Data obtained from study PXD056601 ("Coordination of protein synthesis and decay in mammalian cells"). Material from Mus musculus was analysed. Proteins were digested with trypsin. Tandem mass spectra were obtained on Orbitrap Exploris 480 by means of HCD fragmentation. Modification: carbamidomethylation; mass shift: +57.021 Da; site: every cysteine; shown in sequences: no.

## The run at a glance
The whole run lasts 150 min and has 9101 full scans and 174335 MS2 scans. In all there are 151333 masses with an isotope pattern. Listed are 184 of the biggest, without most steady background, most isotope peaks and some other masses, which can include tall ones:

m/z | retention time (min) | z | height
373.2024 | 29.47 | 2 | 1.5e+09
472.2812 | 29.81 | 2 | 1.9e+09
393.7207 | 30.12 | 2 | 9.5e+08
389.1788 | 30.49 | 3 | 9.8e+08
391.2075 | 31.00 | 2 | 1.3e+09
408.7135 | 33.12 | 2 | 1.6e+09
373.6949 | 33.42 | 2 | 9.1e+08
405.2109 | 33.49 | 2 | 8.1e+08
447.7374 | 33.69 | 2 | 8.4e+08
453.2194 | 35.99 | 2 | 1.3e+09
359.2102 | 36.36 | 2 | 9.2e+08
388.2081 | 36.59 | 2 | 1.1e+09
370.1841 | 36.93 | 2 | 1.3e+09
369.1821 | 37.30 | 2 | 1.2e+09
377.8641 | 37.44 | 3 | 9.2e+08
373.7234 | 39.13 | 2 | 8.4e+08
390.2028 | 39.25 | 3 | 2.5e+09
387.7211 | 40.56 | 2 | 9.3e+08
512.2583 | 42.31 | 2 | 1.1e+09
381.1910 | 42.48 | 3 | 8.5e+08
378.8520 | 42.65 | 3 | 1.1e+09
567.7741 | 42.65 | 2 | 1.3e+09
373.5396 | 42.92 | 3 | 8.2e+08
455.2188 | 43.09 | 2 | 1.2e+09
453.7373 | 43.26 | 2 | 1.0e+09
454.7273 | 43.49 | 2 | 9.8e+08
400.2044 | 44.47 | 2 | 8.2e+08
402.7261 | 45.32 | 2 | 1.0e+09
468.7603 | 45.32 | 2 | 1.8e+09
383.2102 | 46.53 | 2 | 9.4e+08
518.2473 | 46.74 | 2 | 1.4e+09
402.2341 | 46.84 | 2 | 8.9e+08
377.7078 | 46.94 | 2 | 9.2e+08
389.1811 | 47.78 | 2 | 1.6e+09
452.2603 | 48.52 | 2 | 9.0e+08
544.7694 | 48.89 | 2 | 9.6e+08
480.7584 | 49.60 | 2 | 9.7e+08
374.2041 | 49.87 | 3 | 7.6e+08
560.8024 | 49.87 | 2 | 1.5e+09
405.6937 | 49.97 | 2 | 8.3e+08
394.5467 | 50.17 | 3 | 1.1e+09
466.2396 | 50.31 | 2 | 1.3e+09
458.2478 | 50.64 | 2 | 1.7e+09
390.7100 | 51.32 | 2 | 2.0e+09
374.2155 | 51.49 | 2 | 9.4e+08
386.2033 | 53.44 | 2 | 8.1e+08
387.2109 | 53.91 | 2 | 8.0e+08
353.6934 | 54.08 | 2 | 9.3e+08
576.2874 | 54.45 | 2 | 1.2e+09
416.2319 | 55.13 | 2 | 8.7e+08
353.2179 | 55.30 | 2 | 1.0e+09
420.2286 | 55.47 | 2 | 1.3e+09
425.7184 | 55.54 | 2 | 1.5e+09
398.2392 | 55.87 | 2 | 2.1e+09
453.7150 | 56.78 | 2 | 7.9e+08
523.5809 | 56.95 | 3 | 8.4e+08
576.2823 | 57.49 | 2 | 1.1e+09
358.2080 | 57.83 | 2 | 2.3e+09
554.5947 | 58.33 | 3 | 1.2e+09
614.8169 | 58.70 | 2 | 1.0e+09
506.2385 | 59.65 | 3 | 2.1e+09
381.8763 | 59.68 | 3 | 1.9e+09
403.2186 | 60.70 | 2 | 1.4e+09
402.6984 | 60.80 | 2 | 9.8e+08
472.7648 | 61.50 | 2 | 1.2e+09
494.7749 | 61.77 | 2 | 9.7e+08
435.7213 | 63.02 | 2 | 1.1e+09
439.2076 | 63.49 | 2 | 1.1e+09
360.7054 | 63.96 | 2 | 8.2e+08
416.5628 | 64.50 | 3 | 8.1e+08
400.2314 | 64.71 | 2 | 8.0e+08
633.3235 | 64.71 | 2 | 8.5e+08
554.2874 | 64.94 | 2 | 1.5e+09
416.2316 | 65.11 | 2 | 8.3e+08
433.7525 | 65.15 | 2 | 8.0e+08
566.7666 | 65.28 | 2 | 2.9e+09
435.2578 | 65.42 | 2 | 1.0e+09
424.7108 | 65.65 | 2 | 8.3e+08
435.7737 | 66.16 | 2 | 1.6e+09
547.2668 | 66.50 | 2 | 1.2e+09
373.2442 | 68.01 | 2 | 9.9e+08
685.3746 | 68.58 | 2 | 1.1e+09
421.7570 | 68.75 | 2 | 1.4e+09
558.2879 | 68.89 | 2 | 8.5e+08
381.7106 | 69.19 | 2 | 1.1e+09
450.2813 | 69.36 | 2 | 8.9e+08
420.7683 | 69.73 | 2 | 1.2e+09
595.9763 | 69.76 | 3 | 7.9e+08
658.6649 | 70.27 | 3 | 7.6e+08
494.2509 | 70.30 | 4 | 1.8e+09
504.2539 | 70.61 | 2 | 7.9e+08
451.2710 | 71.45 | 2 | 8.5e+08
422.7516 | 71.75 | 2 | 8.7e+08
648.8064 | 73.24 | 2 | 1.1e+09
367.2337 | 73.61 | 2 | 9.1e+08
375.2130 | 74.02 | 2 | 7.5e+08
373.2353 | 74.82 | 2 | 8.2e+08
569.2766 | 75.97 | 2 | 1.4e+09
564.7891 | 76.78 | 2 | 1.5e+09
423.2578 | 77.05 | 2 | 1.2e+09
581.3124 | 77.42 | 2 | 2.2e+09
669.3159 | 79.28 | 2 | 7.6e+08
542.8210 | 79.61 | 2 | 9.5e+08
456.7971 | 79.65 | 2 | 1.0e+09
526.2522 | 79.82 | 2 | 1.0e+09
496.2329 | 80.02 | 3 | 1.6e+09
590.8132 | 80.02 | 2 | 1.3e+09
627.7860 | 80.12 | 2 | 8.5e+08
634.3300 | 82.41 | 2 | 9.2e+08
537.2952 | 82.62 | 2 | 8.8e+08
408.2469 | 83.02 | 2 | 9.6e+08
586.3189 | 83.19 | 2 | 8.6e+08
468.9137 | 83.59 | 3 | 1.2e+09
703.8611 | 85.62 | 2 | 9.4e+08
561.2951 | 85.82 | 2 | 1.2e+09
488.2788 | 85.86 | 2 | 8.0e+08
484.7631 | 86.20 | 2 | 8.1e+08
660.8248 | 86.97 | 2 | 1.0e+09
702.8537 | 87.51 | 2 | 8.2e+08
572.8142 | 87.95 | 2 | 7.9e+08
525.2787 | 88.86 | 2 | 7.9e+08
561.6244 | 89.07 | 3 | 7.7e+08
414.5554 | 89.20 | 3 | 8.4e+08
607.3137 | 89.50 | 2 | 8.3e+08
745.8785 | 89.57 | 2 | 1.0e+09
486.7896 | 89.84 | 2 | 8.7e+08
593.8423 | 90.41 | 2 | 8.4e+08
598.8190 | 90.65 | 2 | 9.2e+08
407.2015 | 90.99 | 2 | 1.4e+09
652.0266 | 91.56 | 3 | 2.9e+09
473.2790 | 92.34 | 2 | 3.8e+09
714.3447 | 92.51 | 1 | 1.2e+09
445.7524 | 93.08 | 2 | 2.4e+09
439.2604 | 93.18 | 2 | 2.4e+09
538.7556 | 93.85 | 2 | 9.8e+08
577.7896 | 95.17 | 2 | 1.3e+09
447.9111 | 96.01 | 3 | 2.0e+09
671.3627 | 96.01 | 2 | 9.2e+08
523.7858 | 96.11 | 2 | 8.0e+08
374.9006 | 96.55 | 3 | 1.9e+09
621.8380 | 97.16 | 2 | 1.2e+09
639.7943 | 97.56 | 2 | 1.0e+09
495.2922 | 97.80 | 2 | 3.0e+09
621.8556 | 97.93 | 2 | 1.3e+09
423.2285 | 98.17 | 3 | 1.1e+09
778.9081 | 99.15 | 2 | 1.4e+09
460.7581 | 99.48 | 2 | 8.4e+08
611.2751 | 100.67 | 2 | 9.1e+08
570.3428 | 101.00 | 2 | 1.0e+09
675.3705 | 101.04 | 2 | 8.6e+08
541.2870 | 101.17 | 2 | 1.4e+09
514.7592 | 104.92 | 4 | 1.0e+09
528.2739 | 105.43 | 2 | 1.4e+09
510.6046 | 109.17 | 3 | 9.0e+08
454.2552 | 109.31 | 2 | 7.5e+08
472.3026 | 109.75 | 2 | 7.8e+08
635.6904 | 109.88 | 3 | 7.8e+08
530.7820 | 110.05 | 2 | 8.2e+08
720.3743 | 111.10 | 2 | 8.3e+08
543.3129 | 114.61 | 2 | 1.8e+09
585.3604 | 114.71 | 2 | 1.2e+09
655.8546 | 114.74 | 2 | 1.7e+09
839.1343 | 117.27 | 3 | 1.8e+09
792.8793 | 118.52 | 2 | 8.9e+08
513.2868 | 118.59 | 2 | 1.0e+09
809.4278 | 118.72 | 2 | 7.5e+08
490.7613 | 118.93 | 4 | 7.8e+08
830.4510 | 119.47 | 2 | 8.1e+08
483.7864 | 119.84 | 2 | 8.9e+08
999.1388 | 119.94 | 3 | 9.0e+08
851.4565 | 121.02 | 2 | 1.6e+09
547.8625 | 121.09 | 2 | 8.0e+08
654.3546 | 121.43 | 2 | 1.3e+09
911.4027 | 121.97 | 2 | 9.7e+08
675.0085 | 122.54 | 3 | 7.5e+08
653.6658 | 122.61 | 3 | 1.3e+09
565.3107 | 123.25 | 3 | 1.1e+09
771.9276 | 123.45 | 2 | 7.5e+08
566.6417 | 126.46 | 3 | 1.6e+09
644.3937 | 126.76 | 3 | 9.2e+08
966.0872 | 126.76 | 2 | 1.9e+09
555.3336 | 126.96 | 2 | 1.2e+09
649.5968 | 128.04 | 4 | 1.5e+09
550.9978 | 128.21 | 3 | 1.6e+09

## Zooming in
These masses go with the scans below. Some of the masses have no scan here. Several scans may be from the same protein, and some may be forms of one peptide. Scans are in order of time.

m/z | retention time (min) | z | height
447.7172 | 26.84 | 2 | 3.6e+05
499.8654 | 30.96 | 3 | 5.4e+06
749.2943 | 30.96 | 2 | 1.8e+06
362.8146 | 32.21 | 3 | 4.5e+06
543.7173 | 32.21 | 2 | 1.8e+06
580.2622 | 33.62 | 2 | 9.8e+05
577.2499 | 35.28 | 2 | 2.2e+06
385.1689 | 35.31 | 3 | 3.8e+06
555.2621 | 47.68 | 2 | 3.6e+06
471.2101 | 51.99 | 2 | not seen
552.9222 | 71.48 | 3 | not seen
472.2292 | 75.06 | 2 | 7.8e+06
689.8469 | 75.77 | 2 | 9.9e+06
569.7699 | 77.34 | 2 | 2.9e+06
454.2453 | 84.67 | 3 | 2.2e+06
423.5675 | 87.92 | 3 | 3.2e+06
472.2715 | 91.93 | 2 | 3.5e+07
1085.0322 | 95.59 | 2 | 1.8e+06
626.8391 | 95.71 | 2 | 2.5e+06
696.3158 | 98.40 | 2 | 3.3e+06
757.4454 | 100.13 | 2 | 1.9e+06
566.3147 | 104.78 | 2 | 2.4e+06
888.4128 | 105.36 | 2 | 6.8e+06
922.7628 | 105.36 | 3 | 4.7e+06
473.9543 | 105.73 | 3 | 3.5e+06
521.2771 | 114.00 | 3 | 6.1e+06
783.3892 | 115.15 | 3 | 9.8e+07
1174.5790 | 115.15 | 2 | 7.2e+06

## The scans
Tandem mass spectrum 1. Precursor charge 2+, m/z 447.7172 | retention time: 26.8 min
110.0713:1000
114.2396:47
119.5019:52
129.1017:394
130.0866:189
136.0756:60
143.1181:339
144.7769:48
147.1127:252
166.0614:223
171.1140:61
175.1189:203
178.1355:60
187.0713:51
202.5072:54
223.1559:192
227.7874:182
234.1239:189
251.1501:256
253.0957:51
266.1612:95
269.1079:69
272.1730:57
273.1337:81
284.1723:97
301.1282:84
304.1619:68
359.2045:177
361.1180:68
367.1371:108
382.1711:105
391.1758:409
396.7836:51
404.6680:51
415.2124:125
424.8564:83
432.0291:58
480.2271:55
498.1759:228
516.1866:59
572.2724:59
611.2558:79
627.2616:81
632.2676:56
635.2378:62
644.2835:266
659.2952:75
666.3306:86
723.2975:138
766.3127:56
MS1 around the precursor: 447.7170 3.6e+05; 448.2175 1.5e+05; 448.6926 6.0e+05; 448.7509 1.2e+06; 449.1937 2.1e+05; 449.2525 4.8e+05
Sequences that fit:
1) LHNDMHK: near certain
Matched peaks: imm. H = 110.0713, y1-H2O = 129.1017, y1-NH3 = 130.0866, y1 = 147.1127, a2 = 223.1559, b2 = 251.1501, y2-H2O = 266.1612, internal MH = 269.1079, y2 = 284.1723, internal NDM = 361.1180, internal HND = 367.1371, y6-H2O²⁺ = 382.1711, y6²⁺ = 391.1758, y3 = 415.2124, b4 = 480.2271, internal HNDM = 498.1759, b5 = 611.2558, y5-NH3 = 627.2616, y5 = 644.2835

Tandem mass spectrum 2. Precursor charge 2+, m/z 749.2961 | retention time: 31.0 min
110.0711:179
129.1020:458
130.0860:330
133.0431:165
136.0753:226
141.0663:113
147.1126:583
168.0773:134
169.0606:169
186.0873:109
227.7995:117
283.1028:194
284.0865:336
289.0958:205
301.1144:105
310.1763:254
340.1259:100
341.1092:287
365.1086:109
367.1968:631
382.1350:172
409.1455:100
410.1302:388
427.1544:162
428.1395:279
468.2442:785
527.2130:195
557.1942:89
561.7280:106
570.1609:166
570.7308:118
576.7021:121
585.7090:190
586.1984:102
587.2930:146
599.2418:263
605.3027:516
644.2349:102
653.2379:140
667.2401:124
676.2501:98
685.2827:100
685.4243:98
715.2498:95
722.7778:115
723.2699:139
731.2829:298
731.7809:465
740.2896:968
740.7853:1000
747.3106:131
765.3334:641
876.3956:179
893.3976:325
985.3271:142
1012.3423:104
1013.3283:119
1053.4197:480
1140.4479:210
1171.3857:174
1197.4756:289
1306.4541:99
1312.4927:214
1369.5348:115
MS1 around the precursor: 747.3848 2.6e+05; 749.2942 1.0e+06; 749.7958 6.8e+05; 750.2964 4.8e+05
Sequences that fit:
1) QGDGSCQCHTGYK: near certain
Matched peaks: imm. H = 110.0711, y1-H2O = 129.1020, y1-NH3 = 130.0860, imm. C(cam) = 133.0431, imm. Y = 136.0753, y1 = 147.1126, b2-H2O = 168.0773, b2-NH3 = 169.0606, b2 = 186.0873, b3-H2O = 283.1028, b3-NH3 = 284.0865, internal CQ = 289.0958, b3 = 301.1144, y2 = 310.1763, b4-H2O = 340.1259, b4-NH3 = 341.1092, y3 = 367.1968, b5-H2O = 427.1544, b5-NH3 = 428.1395, y4 = 468.2442, y8²⁺ = 527.2130, b10-H2O²⁺ = 557.1942, y9-H2O²⁺ = 561.7280, y9²⁺ = 570.7308, b11-H2O²⁺ = 585.7090, b11-NH3²⁺ = 586.1984, y5-H2O = 587.2930, y10²⁺ = 599.2418, y5 = 605.3027, b12-H2O²⁺ = 667.2401, b12²⁺ = 676.2501, b7-H2O = 715.2498, prec-H2O²⁺ = 740.2896, prec-NH3²⁺ = 740.7853, y6 = 765.3334, y7 = 893.3976, b9-H2O = 1012.3423, b9-NH3 = 1013.3283, y8 = 1053.4197, y9 = 1140.4479, b11-NH3 = 1171.3857, y10 = 1197.4756, y11 = 1312.4927, y12 = 1369.5348

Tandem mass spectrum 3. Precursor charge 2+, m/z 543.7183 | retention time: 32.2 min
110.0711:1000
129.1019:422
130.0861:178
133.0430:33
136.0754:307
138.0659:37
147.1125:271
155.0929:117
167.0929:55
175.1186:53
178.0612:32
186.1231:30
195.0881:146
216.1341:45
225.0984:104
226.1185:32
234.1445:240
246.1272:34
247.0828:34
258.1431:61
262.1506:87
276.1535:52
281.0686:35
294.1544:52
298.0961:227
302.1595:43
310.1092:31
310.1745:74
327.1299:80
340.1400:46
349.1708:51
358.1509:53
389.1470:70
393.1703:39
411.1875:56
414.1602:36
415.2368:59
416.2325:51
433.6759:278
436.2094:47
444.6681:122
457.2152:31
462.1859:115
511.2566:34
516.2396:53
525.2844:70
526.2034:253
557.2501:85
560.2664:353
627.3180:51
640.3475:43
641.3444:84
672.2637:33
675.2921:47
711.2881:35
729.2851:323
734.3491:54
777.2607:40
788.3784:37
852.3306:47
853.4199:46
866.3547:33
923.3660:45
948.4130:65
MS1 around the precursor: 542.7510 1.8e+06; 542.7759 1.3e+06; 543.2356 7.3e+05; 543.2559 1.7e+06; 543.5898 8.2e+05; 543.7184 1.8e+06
Sequences that fit:
1) YGHGDSCYK: near certain
Matched peaks: imm. H = 110.0711, y1-H2O = 129.1019, y1-NH3 = 130.0861, imm. C(cam) = 133.0430, imm. Y = 136.0754, y1 = 147.1125, internal GH-CO = 167.0929, internal GH = 195.0881, y2 = 310.1745, b3-H2O = 340.1400, b3 = 358.1509, y7²⁺ = 433.6759, y8²⁺ = 462.1859, y5 = 672.2637, y6 = 729.2851, b7 = 777.2607, y8 = 923.3660

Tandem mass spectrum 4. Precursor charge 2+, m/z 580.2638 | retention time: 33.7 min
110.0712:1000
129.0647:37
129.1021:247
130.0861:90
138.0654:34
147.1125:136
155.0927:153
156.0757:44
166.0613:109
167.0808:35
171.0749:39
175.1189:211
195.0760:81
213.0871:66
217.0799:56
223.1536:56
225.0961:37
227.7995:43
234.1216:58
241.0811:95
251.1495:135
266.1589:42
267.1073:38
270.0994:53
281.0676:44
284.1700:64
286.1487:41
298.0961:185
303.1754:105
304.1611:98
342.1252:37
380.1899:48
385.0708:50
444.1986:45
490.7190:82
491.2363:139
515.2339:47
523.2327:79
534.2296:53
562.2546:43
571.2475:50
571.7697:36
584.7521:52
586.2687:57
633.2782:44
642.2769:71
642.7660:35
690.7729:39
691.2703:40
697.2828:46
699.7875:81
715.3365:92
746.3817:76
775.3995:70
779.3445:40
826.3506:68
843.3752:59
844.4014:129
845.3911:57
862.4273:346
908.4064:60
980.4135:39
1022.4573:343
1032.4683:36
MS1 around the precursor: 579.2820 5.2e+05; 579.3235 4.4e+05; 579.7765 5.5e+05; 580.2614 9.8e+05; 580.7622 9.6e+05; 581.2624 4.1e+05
Sequences that fit:
1) HCSTLEEQR: near certain
Matched peaks: imm. H = 110.0712, y1 = 175.1189, a2 = 270.0994, y2-NH3 = 286.1487, b2 = 298.0961, y2 = 303.1754, y6 = 775.3995, y7-NH3 = 845.3911, y7 = 862.4273, y8 = 1022.4573

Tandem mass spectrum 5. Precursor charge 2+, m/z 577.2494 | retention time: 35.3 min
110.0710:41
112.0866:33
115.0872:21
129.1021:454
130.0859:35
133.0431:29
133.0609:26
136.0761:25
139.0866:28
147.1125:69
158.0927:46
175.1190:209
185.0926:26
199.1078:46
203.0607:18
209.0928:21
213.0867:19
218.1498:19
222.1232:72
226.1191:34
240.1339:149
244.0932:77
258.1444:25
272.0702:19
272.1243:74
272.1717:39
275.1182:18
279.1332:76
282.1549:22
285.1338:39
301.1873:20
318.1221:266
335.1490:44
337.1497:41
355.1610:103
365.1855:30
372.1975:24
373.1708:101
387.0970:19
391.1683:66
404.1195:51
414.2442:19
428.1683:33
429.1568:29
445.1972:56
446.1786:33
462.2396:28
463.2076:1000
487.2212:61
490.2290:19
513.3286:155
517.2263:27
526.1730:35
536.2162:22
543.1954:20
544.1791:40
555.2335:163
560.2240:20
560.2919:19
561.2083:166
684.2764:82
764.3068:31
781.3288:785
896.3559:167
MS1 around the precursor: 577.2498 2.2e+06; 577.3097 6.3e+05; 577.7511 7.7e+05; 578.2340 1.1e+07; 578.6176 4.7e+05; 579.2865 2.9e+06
Sequences that fit:
1) EKDPEGCYR: very likely
Matched peaks: imm. R-NH3 = 112.0866, imm. C(cam) = 133.0431, imm. Y = 136.0761, y1-NH3 = 158.0927, y1 = 175.1190, b2-H2O = 240.1339, b2 = 258.1444, b3-H2O = 355.1610, b3 = 373.1708, y6²⁺ = 391.1683, y4 = 555.2335, y5 = 684.2764, y6-NH3 = 764.3068, y6 = 781.3288, y7 = 896.3559

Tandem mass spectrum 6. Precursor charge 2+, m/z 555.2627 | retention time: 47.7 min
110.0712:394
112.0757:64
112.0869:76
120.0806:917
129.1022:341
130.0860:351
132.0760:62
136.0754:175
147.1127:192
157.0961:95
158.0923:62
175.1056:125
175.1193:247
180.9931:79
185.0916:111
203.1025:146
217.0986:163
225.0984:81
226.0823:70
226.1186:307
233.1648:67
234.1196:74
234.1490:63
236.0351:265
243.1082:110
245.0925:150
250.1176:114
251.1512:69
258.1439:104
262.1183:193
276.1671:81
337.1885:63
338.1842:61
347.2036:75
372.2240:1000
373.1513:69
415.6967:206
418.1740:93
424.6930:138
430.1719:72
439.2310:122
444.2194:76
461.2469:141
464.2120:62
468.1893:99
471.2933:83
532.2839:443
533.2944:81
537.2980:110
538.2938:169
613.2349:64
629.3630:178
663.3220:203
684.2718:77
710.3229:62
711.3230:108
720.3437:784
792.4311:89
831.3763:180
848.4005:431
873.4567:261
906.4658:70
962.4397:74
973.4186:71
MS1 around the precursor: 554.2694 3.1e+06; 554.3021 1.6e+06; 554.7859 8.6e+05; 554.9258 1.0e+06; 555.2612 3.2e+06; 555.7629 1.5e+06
Sequences that fit:
1) FNQGMANTAR: near certain
Matched peaks: imm. R-NH3 = 112.0869, imm. F = 120.0806, y1-NH3 = 158.0923, y1 = 175.1193, a2 = 234.1196, b2-NH3 = 245.0925, b2 = 262.1183, y3 = 347.2036, b3-NH3 = 373.1513, y8-H2O²⁺ = 415.6967, internal MANT = 418.1740, b4-NH3 = 430.1719, y4-NH3 = 444.2194, y4 = 461.2469, y5 = 532.2839, y6 = 663.3220, y7 = 720.3437, y8-NH3 = 831.3763, y8 = 848.4005, y9 = 962.4397

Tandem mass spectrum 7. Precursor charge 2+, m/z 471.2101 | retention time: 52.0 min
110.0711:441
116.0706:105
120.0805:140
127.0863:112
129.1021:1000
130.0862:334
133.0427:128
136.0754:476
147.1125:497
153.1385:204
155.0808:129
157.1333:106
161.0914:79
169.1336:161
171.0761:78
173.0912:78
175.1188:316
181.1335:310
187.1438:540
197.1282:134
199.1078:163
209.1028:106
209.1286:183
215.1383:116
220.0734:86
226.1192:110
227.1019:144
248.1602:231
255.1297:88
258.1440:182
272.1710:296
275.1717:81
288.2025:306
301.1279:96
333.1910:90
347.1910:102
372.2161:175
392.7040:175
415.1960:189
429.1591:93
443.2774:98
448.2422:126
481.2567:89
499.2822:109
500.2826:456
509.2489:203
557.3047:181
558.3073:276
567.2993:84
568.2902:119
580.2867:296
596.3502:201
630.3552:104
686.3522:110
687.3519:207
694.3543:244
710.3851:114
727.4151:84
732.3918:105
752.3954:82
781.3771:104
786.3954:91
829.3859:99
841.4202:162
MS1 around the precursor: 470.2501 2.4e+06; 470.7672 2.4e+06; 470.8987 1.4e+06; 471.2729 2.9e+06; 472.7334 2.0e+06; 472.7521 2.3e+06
Sequences that fit:
1) CSGAYDLR: very likely
Matched peaks: a1 = 133.0427, imm. Y = 136.0754, y1 = 175.1188, a2 = 220.0734, y2 = 288.2025, y6 = 694.3543, y7 = 781.3771

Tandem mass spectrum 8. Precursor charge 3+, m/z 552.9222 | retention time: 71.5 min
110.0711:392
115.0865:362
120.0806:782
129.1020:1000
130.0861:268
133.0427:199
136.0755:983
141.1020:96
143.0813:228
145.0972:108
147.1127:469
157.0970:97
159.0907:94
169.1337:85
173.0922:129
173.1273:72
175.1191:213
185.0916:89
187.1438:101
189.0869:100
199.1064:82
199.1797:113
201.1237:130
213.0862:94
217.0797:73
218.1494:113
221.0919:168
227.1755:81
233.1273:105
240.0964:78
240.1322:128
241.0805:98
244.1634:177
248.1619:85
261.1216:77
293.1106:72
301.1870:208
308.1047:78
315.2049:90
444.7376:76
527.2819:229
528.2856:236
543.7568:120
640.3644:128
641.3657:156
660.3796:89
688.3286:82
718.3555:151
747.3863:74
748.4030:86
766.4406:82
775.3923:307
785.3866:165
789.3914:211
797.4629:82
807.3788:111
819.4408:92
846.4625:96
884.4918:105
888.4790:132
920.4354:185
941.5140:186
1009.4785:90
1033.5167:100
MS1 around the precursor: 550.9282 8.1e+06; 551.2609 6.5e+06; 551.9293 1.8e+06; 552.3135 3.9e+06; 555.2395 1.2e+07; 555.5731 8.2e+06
Sequences that fit:
1) AASSCFLMACEKPGK: near certain
Matched peaks: a2 = 115.0865, imm. F = 120.0806, y1-H2O = 129.1020, y1-NH3 = 130.0861, imm. C(cam) = 133.0427, b2 = 143.0813, y1 = 147.1127, y3 = 301.1870, y6 = 718.3555, y7 = 789.3914, y8 = 920.4354, y9 = 1033.5167

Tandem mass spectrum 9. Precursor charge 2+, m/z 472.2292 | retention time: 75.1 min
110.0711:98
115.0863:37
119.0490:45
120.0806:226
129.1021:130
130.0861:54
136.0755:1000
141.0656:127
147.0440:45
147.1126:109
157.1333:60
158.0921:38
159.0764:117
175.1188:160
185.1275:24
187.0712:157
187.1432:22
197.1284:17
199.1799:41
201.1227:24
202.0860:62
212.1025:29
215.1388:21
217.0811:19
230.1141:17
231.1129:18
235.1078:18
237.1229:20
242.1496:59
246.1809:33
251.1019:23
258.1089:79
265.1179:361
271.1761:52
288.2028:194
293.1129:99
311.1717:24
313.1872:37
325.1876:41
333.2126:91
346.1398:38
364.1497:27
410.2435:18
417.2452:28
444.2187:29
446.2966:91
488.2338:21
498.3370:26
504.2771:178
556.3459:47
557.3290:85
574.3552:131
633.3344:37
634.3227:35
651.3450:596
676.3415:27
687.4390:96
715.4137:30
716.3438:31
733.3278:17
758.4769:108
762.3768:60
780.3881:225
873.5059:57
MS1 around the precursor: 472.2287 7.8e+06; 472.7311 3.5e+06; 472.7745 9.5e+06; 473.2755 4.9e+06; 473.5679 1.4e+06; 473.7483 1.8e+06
Sequences that fit:
1) YEFSEIR: near certain
Matched peaks: imm. F = 120.0806, imm. Y = 136.0755, y1-NH3 = 158.0921, y1 = 175.1188, internal SE = 217.0811, internal FS = 235.1078, a2 = 265.1179, y2-NH3 = 271.1761, y2 = 288.2028, b2 = 293.1129, internal EFS-H2O = 346.1398, internal EFS = 364.1497, y3 = 417.2452, y4 = 504.2771, y5-H2O = 633.3344, y5-NH3 = 634.3227, y5 = 651.3450, y6-H2O = 762.3768, y6 = 780.3881
Probable co-eluting peptide: ADALQLSVK/2 at m/z 472.77, with y1 = 147.1126, b2 = 187.0712, y2 = 246.1809, b3 = 258.1089, y3 = 333.2126, y4 = 446.2966, y5 = 574.3552, y6 = 687.4390, y7 = 758.4769, y8 = 873.5059

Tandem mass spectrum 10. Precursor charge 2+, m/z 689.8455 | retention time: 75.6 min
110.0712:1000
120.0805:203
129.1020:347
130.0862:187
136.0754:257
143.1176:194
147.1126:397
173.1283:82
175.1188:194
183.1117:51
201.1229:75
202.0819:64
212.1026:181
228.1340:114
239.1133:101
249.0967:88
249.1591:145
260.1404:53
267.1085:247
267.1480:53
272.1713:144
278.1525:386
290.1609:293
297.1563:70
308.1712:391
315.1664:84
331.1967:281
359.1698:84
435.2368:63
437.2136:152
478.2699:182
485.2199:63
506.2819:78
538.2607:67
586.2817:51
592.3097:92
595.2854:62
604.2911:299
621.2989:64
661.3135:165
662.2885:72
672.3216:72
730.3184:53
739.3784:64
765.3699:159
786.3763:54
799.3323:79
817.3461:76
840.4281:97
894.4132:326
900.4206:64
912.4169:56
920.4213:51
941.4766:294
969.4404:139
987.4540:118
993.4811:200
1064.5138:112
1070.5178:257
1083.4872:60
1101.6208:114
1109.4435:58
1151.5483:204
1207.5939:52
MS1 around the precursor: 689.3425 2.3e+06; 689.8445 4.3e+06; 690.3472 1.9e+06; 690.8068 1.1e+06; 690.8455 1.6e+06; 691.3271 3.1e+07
Sequences that fit:
1) LNSAVECVAYPR: near certain
Matched peaks: imm. Y = 136.0754, y1 = 175.1188, b2 = 228.1340, y2 = 272.1713, b3-H2O = 297.1563, b3 = 315.1664, y3 = 435.2368, y6 = 765.3699, y7 = 894.4132, y8 = 993.4811, y9 = 1064.5138, y10 = 1151.5483
Probable co-eluting peptide: GIHETTFNSIMK/2 at m/z 689.34, with y1 = 147.1126, y2 = 278.1525, b3 = 308.1712, b4 = 437.2136, y4 = 478.2699, b5 = 538.2607, y5 = 592.3097, y6 = 739.3784, b7 = 786.3763, y7 = 840.4281, b8 = 900.4206, y8 = 941.4766, b9 = 987.4540, y9 = 1070.5178

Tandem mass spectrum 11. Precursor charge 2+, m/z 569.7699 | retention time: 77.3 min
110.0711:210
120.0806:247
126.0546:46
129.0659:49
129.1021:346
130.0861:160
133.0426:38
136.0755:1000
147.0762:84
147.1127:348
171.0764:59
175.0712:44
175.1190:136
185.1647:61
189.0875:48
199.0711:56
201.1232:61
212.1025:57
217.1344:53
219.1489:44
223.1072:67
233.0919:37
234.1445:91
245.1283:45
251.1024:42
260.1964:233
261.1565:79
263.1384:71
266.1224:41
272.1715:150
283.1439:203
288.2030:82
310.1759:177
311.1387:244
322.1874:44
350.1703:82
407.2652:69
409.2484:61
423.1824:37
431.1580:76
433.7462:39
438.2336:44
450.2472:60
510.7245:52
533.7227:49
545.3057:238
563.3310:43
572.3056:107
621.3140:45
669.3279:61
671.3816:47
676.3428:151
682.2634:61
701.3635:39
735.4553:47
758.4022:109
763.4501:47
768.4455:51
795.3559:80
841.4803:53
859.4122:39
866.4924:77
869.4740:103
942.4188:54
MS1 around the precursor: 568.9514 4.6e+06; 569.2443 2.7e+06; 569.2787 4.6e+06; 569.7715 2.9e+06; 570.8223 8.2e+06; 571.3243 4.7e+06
Sequences that fit:
1) VPFITCCGGK: near certain
Matched peaks: imm. F = 120.0806, y1-H2O = 129.1021, y1-NH3 = 130.0861, imm. C(cam) = 133.0426, y1 = 147.1127, y3 = 261.1565, y6 = 682.2634, y7 = 795.3559, y8 = 942.4188

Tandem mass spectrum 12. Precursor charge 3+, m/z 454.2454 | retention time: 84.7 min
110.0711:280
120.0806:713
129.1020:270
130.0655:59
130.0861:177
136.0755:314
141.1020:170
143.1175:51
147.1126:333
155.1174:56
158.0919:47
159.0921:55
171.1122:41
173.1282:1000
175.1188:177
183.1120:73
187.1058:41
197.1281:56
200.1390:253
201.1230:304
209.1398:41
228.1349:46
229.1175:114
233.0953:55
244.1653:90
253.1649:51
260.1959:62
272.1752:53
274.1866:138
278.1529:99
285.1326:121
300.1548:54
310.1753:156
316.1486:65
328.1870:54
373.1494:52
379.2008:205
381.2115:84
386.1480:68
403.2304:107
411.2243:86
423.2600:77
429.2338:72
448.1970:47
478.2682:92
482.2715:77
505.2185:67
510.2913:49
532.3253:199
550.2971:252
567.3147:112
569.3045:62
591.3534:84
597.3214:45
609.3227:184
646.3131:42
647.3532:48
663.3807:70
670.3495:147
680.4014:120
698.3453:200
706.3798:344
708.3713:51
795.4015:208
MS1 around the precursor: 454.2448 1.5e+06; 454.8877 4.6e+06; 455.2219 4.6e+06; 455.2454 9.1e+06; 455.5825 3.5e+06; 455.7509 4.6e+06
Sequences that fit:
1) IRPDSELFEVR: near certain
Matched peaks: imm. F = 120.0806, y1-NH3 = 158.0919, y1 = 175.1188, b2-NH3 = 253.1649, y2 = 274.1866, y3 = 403.2304, b4 = 482.2715, y4 = 550.2971, b5 = 569.3045, y5 = 663.3807, a6 = 670.3495, b6 = 698.3453
Probable co-eluting peptide: FHYGFNSSYLK/3 at m/z 454.89, with y1 = 147.1126, y2 = 260.1959, b2 = 285.1326, y3 = 423.2600, b3 = 448.1970, b4 = 505.2185, y4 = 510.2913, y5 = 597.3214

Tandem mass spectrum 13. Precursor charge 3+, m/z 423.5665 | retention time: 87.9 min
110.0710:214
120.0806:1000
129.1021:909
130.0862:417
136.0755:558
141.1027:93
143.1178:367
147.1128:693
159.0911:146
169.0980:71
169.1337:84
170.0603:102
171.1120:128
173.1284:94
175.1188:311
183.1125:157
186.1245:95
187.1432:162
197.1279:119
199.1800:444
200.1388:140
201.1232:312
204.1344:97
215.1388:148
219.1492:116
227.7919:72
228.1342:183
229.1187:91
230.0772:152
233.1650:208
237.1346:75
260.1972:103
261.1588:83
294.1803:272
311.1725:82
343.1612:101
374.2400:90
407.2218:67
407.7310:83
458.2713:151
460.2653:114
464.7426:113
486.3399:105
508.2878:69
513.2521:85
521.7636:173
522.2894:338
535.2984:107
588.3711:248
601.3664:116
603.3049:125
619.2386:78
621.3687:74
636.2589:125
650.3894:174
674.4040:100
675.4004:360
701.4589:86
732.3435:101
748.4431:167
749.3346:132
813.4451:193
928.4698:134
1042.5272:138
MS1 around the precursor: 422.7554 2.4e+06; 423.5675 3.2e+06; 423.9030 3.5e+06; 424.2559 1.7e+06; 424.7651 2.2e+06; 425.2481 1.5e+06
Sequences that fit:
1) IINDYKDIFK: near certain
Matched peaks: imm. F = 120.0806, y1-H2O = 129.1021, y1-NH3 = 130.0862, imm. Y = 136.0755, y1 = 147.1128, a2 = 199.1800, y3²⁺ = 204.1344, y2 = 294.1803, internal IND = 343.1612, y6²⁺ = 407.2218, y7²⁺ = 464.7426, y8-NH3²⁺ = 513.2521, y8²⁺ = 521.7636, y4 = 522.2894, y5 = 650.3894, y6 = 813.4451, y7 = 928.4698, y8 = 1042.5272

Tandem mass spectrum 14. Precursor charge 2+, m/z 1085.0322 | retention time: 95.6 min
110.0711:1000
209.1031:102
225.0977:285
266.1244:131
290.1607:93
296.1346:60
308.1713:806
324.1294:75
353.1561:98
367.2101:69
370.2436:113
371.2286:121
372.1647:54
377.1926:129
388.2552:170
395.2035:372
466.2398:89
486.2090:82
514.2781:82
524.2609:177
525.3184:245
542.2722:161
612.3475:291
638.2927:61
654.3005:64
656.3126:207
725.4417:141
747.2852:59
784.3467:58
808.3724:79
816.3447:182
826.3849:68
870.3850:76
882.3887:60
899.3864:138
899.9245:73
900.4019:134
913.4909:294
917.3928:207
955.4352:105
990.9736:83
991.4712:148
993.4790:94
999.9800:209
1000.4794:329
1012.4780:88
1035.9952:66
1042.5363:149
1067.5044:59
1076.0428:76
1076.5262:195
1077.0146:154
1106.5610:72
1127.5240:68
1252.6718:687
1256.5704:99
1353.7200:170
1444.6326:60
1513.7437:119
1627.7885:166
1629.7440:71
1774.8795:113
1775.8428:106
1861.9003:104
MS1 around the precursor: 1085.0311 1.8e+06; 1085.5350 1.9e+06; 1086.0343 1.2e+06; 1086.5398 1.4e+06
Sequences that fit:
1) VAHSFNCTPIEGMLSHQLK: near certain
Matched peaks: imm. H = 110.0711, internal AH = 209.1031, internal HS = 225.0977, internal HQ = 266.1244, b3-H2O = 290.1607, internal AHS = 296.1346, b3 = 308.1713, internal SHQ = 353.1561, a4 = 367.2101, y3-H2O = 370.2436, y3-NH3 = 371.2286, internal HSF = 372.1647, b4-H2O = 377.1926, y3 = 388.2552, b4 = 395.2035, internal LSHQ = 466.2398, internal HSFN = 486.2090, a5 = 514.2781, b5-H2O = 524.2609, y4 = 525.3184, b5 = 542.2722, y5 = 612.3475, b6 = 656.3126, b7 = 816.3447, b8-H2O = 899.3864, y8 = 913.4909, b8 = 917.3928, b17²⁺ = 955.4352, y17-H2O²⁺ = 990.9736, y17-NH3²⁺ = 991.4712, y17²⁺ = 999.9800, y17²⁺ isotope = 1000.4794, y9 = 1042.5363, prec-NH3²⁺ = 1076.5262, b10 = 1127.5240, y11 = 1252.6718, b11 = 1256.5704, y12 = 1353.7200, b13 = 1444.6326, y13 = 1513.7437, y14 = 1627.7885, y16 = 1861.9003

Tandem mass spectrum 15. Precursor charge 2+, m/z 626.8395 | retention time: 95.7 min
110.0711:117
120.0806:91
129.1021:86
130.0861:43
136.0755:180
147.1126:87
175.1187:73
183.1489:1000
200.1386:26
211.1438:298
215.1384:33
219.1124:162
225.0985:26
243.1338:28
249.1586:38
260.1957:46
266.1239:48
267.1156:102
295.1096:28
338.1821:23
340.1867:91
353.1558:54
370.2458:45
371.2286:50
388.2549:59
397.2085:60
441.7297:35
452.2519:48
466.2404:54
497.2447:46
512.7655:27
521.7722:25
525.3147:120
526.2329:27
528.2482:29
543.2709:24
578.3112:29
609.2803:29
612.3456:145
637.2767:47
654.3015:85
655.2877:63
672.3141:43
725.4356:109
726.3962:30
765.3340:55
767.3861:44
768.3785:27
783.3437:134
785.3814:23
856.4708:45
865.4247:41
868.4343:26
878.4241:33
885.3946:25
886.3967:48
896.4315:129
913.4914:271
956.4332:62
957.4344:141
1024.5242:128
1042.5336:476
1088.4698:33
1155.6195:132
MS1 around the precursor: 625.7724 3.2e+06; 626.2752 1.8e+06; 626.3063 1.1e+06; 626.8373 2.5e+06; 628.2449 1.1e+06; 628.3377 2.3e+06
Compared with scan 14, the neutral mass is about 916.39 Da lighter. The peaks in common include that scan's y3, y4, y5, y8 and y9. Moved by the same mass, divided by the ion's charge: that scan's b10 to 211.1438 (b2 here), b11 to 340.1867 (b3 here), b13 to 528.2482 (b5 here), b17²⁺ to 497.2447 (b9²⁺ here).
Sequences that fit:
1) PIEGMLSHQLK: near certain
Matched peaks: imm. H = 110.0711, y1-H2O = 129.1021, y1-NH3 = 130.0861, y1 = 147.1126, a2 = 183.1489, b2 = 211.1438, internal IE-CO = 215.1384, internal SH = 225.0985, internal IE = 243.1338, y2 = 260.1957, internal HQ = 266.1239, internal LSH = 338.1821, b3 = 340.1867, internal SHQ = 353.1558, y3-H2O = 370.2458, y3-NH3 = 371.2286, y3 = 388.2549, b4 = 397.2085, internal LSHQ = 466.2404, b9²⁺ = 497.2447, y9-H2O²⁺ = 512.7655, y9²⁺ = 521.7722, y4 = 525.3147, b5 = 528.2482, y10²⁺ = 578.3112, y5 = 612.3456, y6 = 725.4356, y7 = 856.4708, b8 = 865.4247, y8 = 913.4914, y9-H2O = 1024.5242, y9 = 1042.5336, y10 = 1155.6195

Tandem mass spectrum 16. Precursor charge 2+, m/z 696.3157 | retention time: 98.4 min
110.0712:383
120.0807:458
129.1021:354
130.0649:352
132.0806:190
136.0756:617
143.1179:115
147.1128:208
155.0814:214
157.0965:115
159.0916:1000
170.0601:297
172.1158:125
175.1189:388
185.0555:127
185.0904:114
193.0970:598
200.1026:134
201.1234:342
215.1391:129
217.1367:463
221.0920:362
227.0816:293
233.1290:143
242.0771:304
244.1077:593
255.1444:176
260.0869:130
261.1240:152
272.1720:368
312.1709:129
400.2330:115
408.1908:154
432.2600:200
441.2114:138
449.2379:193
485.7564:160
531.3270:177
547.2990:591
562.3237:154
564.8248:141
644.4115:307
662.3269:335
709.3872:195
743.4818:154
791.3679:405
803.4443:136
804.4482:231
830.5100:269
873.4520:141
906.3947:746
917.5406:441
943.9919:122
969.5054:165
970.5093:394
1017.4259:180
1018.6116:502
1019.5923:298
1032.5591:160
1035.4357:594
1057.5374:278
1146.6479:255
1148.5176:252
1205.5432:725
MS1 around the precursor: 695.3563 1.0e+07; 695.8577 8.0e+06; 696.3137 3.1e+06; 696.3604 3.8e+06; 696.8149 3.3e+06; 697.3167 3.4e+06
Sequences that fit:
1) WGLEDEDFQPR: near certain
Matched peaks: imm. F = 120.0807, imm. W = 159.0916, y1 = 175.1189, b2 = 244.1077, y2-NH3 = 255.1444, y2 = 272.1720, y3 = 400.2330, y4 = 547.2990, y5 = 662.3269, y6 = 791.3679, y7 = 906.3947, y8-H2O = 1017.4259, y8 = 1035.4357, y9 = 1148.5176, y10 = 1205.5432
Probable co-eluting peptide: GYISPYFINTSK/2 at m/z 695.35, with y1 = 147.1128, b2 = 221.0920, y4 = 449.2379, y5 = 562.3237, y6 = 709.3872, y8 = 969.5054

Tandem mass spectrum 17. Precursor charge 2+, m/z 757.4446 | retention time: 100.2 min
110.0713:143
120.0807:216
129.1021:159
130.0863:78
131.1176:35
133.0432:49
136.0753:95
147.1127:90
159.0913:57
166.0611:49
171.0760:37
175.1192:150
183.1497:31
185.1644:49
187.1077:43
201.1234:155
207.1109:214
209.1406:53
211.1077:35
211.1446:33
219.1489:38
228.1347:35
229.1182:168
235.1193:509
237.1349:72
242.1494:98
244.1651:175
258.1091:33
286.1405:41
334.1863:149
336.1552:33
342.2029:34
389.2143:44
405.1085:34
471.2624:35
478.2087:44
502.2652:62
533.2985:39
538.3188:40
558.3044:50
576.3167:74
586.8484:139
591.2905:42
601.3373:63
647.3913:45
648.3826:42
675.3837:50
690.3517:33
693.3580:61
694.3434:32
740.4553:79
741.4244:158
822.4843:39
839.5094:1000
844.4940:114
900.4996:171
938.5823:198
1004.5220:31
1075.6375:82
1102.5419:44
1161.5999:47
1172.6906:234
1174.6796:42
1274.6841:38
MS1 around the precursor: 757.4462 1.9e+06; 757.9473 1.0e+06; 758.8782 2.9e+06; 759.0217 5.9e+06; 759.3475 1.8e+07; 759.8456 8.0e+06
Sequences that fit:
1) EVLPHVPLNVIQR: near certain
Matched peaks: imm. H = 110.0713, y1 = 175.1192, internal LP-CO = 183.1497, a2 = 201.1234, internal HV-CO = 209.1406, b2-H2O = 211.1077, internal LP = 211.1446, internal LN = 228.1347, b2 = 229.1182, internal PH = 235.1193, internal HV = 237.1349, internal IQ = 242.1494, internal PHV = 334.1863, b3 = 342.2029, y9²⁺ = 538.3188, b5-H2O = 558.3044, b5 = 576.3167, y10²⁺ = 586.8484, a6 = 647.3913, b6 = 675.3837, y7-NH3 = 822.4843, y7 = 839.5094, y8 = 938.5823, y9 = 1075.6375, y10 = 1172.6906

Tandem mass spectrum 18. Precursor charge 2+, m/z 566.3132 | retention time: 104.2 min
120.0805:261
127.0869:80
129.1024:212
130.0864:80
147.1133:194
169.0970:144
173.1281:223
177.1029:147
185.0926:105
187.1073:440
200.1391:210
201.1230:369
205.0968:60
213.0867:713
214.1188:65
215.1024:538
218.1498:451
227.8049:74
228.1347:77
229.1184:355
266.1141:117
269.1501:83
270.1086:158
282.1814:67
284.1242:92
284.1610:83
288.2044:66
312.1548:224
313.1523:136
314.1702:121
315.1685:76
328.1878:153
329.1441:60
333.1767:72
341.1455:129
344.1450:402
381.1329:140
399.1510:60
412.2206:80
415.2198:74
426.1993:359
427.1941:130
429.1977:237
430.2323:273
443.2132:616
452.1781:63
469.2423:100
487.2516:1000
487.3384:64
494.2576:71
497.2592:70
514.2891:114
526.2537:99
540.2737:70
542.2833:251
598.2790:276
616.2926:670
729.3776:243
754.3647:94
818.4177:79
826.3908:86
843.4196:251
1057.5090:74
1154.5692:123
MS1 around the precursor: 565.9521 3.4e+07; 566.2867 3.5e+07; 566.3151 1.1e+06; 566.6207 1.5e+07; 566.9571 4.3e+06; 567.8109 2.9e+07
Sequences that fit: none found

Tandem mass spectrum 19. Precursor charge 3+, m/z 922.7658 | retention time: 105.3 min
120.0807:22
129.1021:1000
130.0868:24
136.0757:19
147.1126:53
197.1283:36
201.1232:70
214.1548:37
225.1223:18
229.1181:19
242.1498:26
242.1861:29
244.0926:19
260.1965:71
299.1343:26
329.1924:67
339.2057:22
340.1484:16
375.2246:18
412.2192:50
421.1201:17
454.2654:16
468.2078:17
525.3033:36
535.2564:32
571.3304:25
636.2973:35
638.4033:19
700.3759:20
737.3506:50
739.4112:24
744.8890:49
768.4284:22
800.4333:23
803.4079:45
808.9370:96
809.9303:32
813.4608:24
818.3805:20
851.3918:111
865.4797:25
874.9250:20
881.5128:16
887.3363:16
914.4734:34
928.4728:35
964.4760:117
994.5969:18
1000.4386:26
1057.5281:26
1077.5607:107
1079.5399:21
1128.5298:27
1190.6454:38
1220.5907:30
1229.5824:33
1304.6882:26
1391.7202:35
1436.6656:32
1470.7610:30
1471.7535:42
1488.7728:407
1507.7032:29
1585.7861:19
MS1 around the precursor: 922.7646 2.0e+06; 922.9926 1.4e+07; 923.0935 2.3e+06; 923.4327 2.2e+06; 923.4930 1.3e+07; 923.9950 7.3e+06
Sequences that fit:
1) QLDQCEMILQASEYEDLENKPGR: very likely
Matched peaks: imm. Y = 136.0757, a2 = 214.1548, b2-NH3 = 225.1223, b2 = 242.1498, y3 = 329.1924, b3-NH3 = 340.1484, b4-NH3 = 468.2078, y5 = 571.3304, y6 = 700.3759, y7 = 813.4608, y14²⁺ = 818.3805, y15²⁺ = 874.9250, b7-H2O = 887.3363, y9 = 1057.5281, y10 = 1220.5907, y12 = 1436.6656, y13 = 1507.7032
Probable co-eluting peptide: DLKPSNLLLNTTCDLK/2 at m/z 922.99, with y1 = 147.1126, b2 = 229.1181, y2 = 260.1965, y3 = 375.2246, b4 = 454.2654, y4 = 535.2564, y5 = 636.2973, y6 = 737.3506, b7 = 768.4284, y7 = 851.3918, b8 = 881.5128, y8 = 964.4760, b9 = 994.5969, y9 = 1077.5607, y10 = 1190.6454, y11 = 1304.6882, y12 = 1391.7202, b13 = 1470.7610, y13 = 1488.7728, b14 = 1585.7861

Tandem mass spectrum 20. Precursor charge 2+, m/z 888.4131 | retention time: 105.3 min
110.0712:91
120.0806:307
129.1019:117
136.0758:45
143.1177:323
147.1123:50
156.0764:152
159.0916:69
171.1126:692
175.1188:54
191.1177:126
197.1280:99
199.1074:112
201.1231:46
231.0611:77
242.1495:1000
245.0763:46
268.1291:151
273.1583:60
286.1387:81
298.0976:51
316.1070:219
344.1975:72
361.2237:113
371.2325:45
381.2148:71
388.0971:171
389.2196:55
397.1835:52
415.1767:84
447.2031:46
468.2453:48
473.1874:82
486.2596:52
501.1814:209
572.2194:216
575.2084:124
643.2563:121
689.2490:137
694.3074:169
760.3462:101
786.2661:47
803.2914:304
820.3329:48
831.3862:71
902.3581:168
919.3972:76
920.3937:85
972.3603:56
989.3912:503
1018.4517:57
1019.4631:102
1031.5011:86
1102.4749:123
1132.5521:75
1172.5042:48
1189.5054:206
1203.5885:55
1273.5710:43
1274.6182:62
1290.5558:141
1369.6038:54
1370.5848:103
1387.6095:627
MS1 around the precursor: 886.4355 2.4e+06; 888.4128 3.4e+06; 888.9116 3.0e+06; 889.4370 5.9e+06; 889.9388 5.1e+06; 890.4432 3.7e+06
Sequences that fit:
1) GIAFPTSISVNNCVCH: near certain
Matched peaks: imm. H = 110.0712, imm. F = 120.0806, a2 = 143.1177, y1 = 156.0764, b2 = 171.1126, internal PT = 199.1074, internal SI = 201.1231, b3 = 242.1495, internal PTS-H2O = 268.1291, internal PTS = 286.1387, y2-H2O = 298.0976, y2 = 316.1070, a4 = 361.2237, b4 = 389.2196, y3 = 415.1767, y4 = 575.2084, y5 = 689.2490, y12²⁺ = 694.3074, y6-NH3 = 786.2661, y6 = 803.2914, y7 = 902.3581, y8-NH3 = 972.3603, y8 = 989.3912, y9 = 1102.4749, y10 = 1189.5054, y11 = 1290.5558, y12-H2O = 1369.6038, y12-NH3 = 1370.5848, y12 = 1387.6095

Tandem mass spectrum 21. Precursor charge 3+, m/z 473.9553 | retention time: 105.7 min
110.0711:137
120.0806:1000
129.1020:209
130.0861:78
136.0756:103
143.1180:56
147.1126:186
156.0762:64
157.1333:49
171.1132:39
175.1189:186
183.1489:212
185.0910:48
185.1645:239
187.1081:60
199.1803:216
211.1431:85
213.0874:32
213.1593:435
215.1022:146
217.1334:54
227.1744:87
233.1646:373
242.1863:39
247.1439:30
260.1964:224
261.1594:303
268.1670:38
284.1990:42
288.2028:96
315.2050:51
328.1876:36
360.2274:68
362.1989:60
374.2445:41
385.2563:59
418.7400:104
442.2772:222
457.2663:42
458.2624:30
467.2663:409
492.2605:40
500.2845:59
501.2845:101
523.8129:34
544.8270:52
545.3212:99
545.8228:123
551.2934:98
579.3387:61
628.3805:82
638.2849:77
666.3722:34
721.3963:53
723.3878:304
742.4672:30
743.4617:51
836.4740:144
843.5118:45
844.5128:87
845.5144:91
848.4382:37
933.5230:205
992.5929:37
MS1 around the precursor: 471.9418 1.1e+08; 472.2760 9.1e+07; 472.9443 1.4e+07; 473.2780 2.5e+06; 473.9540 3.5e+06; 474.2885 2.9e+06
Sequences that fit:
1) FLIIPLGSHPVAR: near certain
Matched peaks: imm. H = 110.0711, imm. F = 120.0806, internal LG-CO = 143.1180, internal LG = 171.1132, y1 = 175.1189, internal IP-CO = 183.1489, internal LI-CO = 199.1803, internal IP = 211.1431, internal LI = 227.1744, a2 = 233.1646, b2 = 261.1594, internal PLG = 268.1670, y7²⁺ = 362.1989, b3 = 374.2445, y8²⁺ = 418.7400, y4 = 442.2772, y9-H2O²⁺ = 458.2624, y9²⁺ = 467.2663, y10²⁺ = 523.8129, y5 = 579.3387, y12-NH3²⁺ = 628.3805, y6 = 666.3722, y7 = 723.3878, y8 = 836.4740, y9 = 933.5230

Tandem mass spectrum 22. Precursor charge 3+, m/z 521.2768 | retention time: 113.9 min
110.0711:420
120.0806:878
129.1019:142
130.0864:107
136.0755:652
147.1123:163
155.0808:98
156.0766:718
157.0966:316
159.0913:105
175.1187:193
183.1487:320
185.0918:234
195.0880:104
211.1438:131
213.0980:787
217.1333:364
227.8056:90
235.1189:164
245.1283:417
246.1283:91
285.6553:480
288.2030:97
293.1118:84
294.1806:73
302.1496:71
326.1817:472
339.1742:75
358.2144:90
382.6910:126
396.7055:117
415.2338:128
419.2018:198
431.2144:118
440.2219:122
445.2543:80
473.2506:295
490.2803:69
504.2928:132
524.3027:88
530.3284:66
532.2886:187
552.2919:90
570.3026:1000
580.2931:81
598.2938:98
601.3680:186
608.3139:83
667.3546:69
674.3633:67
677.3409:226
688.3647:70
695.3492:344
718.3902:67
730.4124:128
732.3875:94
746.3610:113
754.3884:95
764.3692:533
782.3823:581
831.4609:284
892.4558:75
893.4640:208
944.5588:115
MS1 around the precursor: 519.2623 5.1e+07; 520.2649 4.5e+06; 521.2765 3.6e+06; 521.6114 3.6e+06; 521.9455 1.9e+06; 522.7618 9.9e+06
Sequences that fit:
1) SPPHIYSPIPFLGH: near certain
Matched peaks: imm. H = 110.0711, imm. F = 120.0806, imm. Y = 136.0755, y1 = 156.0766, a2 = 157.0966, internal PI-CO = 183.1487, b2 = 185.0918, y2-H2O = 195.0880, internal PI = 211.1438, y2 = 213.0980, internal PF-CO = 217.1333, internal PH = 235.1189, internal PF = 245.1283, y5²⁺ = 285.6553, y3 = 326.1817, b6-H2O²⁺ = 339.1742, internal IPF = 358.2144, b7-H2O²⁺ = 382.6910, internal PFLG = 415.2338, b4 = 419.2018, b8-H2O²⁺ = 431.2144, b8²⁺ = 440.2219, internal PPHI = 445.2543, y4 = 473.2506, a5 = 504.2928, b5 = 532.2886, y5 = 570.3026, internal PHIYS = 598.2938, internal PPHIY = 608.3139, a6 = 667.3546, b6-H2O = 677.3409, b6 = 695.3492, a7 = 754.3884, b7-H2O = 764.3692, b7 = 782.3823

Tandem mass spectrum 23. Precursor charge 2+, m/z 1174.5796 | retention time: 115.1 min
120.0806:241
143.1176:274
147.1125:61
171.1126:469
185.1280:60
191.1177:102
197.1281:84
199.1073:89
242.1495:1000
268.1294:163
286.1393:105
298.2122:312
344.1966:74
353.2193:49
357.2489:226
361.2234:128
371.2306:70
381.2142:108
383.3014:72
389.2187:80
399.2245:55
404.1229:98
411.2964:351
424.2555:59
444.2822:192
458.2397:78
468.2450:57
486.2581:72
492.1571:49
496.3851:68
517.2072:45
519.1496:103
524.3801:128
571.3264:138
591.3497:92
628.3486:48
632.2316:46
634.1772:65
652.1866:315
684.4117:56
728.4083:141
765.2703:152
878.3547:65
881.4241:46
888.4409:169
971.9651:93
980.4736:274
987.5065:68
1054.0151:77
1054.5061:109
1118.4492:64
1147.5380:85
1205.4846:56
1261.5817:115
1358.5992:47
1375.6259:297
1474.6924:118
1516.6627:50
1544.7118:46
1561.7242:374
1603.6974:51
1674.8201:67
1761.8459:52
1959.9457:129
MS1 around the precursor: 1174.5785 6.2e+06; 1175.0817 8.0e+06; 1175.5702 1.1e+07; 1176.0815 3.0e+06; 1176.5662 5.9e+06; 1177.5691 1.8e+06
Relative to scan 20, this peptide measures about 572.33 Da heavier. The peaks in common include that scan's b2, b3 and b4. Shifted by that mass: that scan's y1 to 728.4083 (y6 here), y2 to 888.4409 (y7 here), y3 to 987.5065 (y8 here), y4 to 1147.5380 (y9 here), y5 to 1261.5817 (y10 here).
Sequences that fit:
1) GIAFPTSISVNNCVCHFSPLK: near certain
Matched peaks: imm. F = 120.0806, a2 = 143.1176, y1 = 147.1125, b2 = 171.1126, internal IA = 185.1280, internal PT = 199.1073, b3 = 242.1495, internal PTS-H2O = 268.1294, internal PTS = 286.1393, y3 = 357.2489, a4 = 361.2234, b4 = 389.2187, internal PTSI = 399.2245, y4 = 444.2822, internal PTSIS = 486.2581, y5 = 591.3497, y6 = 728.4083, y15²⁺ = 881.4241, y7 = 888.4409, y17-NH3²⁺ = 971.9651, y17²⁺ = 980.4736, y8 = 987.5065, y18²⁺ = 1054.0151, y9 = 1147.5380, y10 = 1261.5817, y11-NH3 = 1358.5992, y11 = 1375.6259, y12 = 1474.6924, y13 = 1561.7242, y14 = 1674.8201, y15 = 1761.8459, y17 = 1959.9457

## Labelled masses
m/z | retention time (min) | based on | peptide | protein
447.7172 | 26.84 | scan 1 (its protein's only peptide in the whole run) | LHNDMHK | Zbtb1 (rests on one peptide)
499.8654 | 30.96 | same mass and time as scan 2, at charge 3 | QGDGSCQCHTGYK | Creld2
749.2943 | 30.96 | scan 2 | QGDGSCQCHTGYK | Creld2
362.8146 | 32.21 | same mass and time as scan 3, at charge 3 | YGHGDSCYK | Coa7
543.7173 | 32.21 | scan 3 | YGHGDSCYK | Coa7
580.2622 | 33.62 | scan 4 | HCSTLEEQR | Golga1
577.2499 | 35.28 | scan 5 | EKDPEGCYR | Coa7
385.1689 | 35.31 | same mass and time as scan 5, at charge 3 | EKDPEGCYR | Coa7
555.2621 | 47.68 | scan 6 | FNQGMANTAR | Creld2
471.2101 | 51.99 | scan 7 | CSGAYDLR | Mib1
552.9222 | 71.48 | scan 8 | AASSCFLMACEKPGK | Coa7
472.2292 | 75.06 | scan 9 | YEFSEIR | Creld2
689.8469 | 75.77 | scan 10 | LNSAVECVAYPR | Mocs3
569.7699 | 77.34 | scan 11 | VPFITCCGGK | Mib1
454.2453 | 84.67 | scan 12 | IRPDSELFEVR | Golga1
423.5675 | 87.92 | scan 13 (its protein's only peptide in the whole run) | IINDYKDIFK | Crebbp (rests on one peptide)
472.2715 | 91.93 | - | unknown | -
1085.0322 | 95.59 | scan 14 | VAHSFNCTPIEGMLSHQLK | Pa2g4
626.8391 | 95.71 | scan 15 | PIEGMLSHQLK | Pa2g4
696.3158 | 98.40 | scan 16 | WGLEDEDFQPR | P3h4
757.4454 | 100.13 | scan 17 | EVLPHVPLNVIQR | Aup1
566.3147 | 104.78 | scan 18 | unknown | -
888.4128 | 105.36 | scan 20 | GIAFPTSISVNNCVCH | Pa2g4
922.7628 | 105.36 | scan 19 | QLDQCEMILQASEYEDLENKPGR | Hddc2
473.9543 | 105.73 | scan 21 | FLIIPLGSHPVAR | Pacs2
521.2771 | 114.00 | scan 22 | SPPHIYSPIPFLGH | Cyp51a1
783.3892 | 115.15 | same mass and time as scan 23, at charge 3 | GIAFPTSISVNNCVCHFSPLK | Pa2g4
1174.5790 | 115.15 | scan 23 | GIAFPTSISVNNCVCHFSPLK | Pa2g4

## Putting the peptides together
- Scans 2, 6 and 9: 3 peptides of Protein disulfide isomerase Creld2 (Creld2, Q9CYA0). These scans cover residues 39-48, 66-72 and 159-171 of its 350 residues.
- Scans 3, 5 and 8: 3 peptides of Cytochrome c oxidase assembly factor 7 (Coa7, Q921H9). These scans cover residues 31-39, 65-73 and 91-105 of its 231 residues.
- Scans 4 and 12: 2 peptides of Golgin subfamily A member 1 (Golga1, Q9CW79). These scans cover residues 236-244 and 648-658 of its 758 residues.
- Scans 7 and 11: 2 peptides of E3 ubiquitin-protein ligase MIB1 (Mib1, Q80SY4). These scans cover residues 62-69 and 908-917 of its 1006 residues.
- Scans 14, 15, 20 and 23: 4 peptides of Proliferation-associated protein 2G4 (Pa2g4, P50580). These scans cover residues 73-93 and 173-191 of its 394 residues.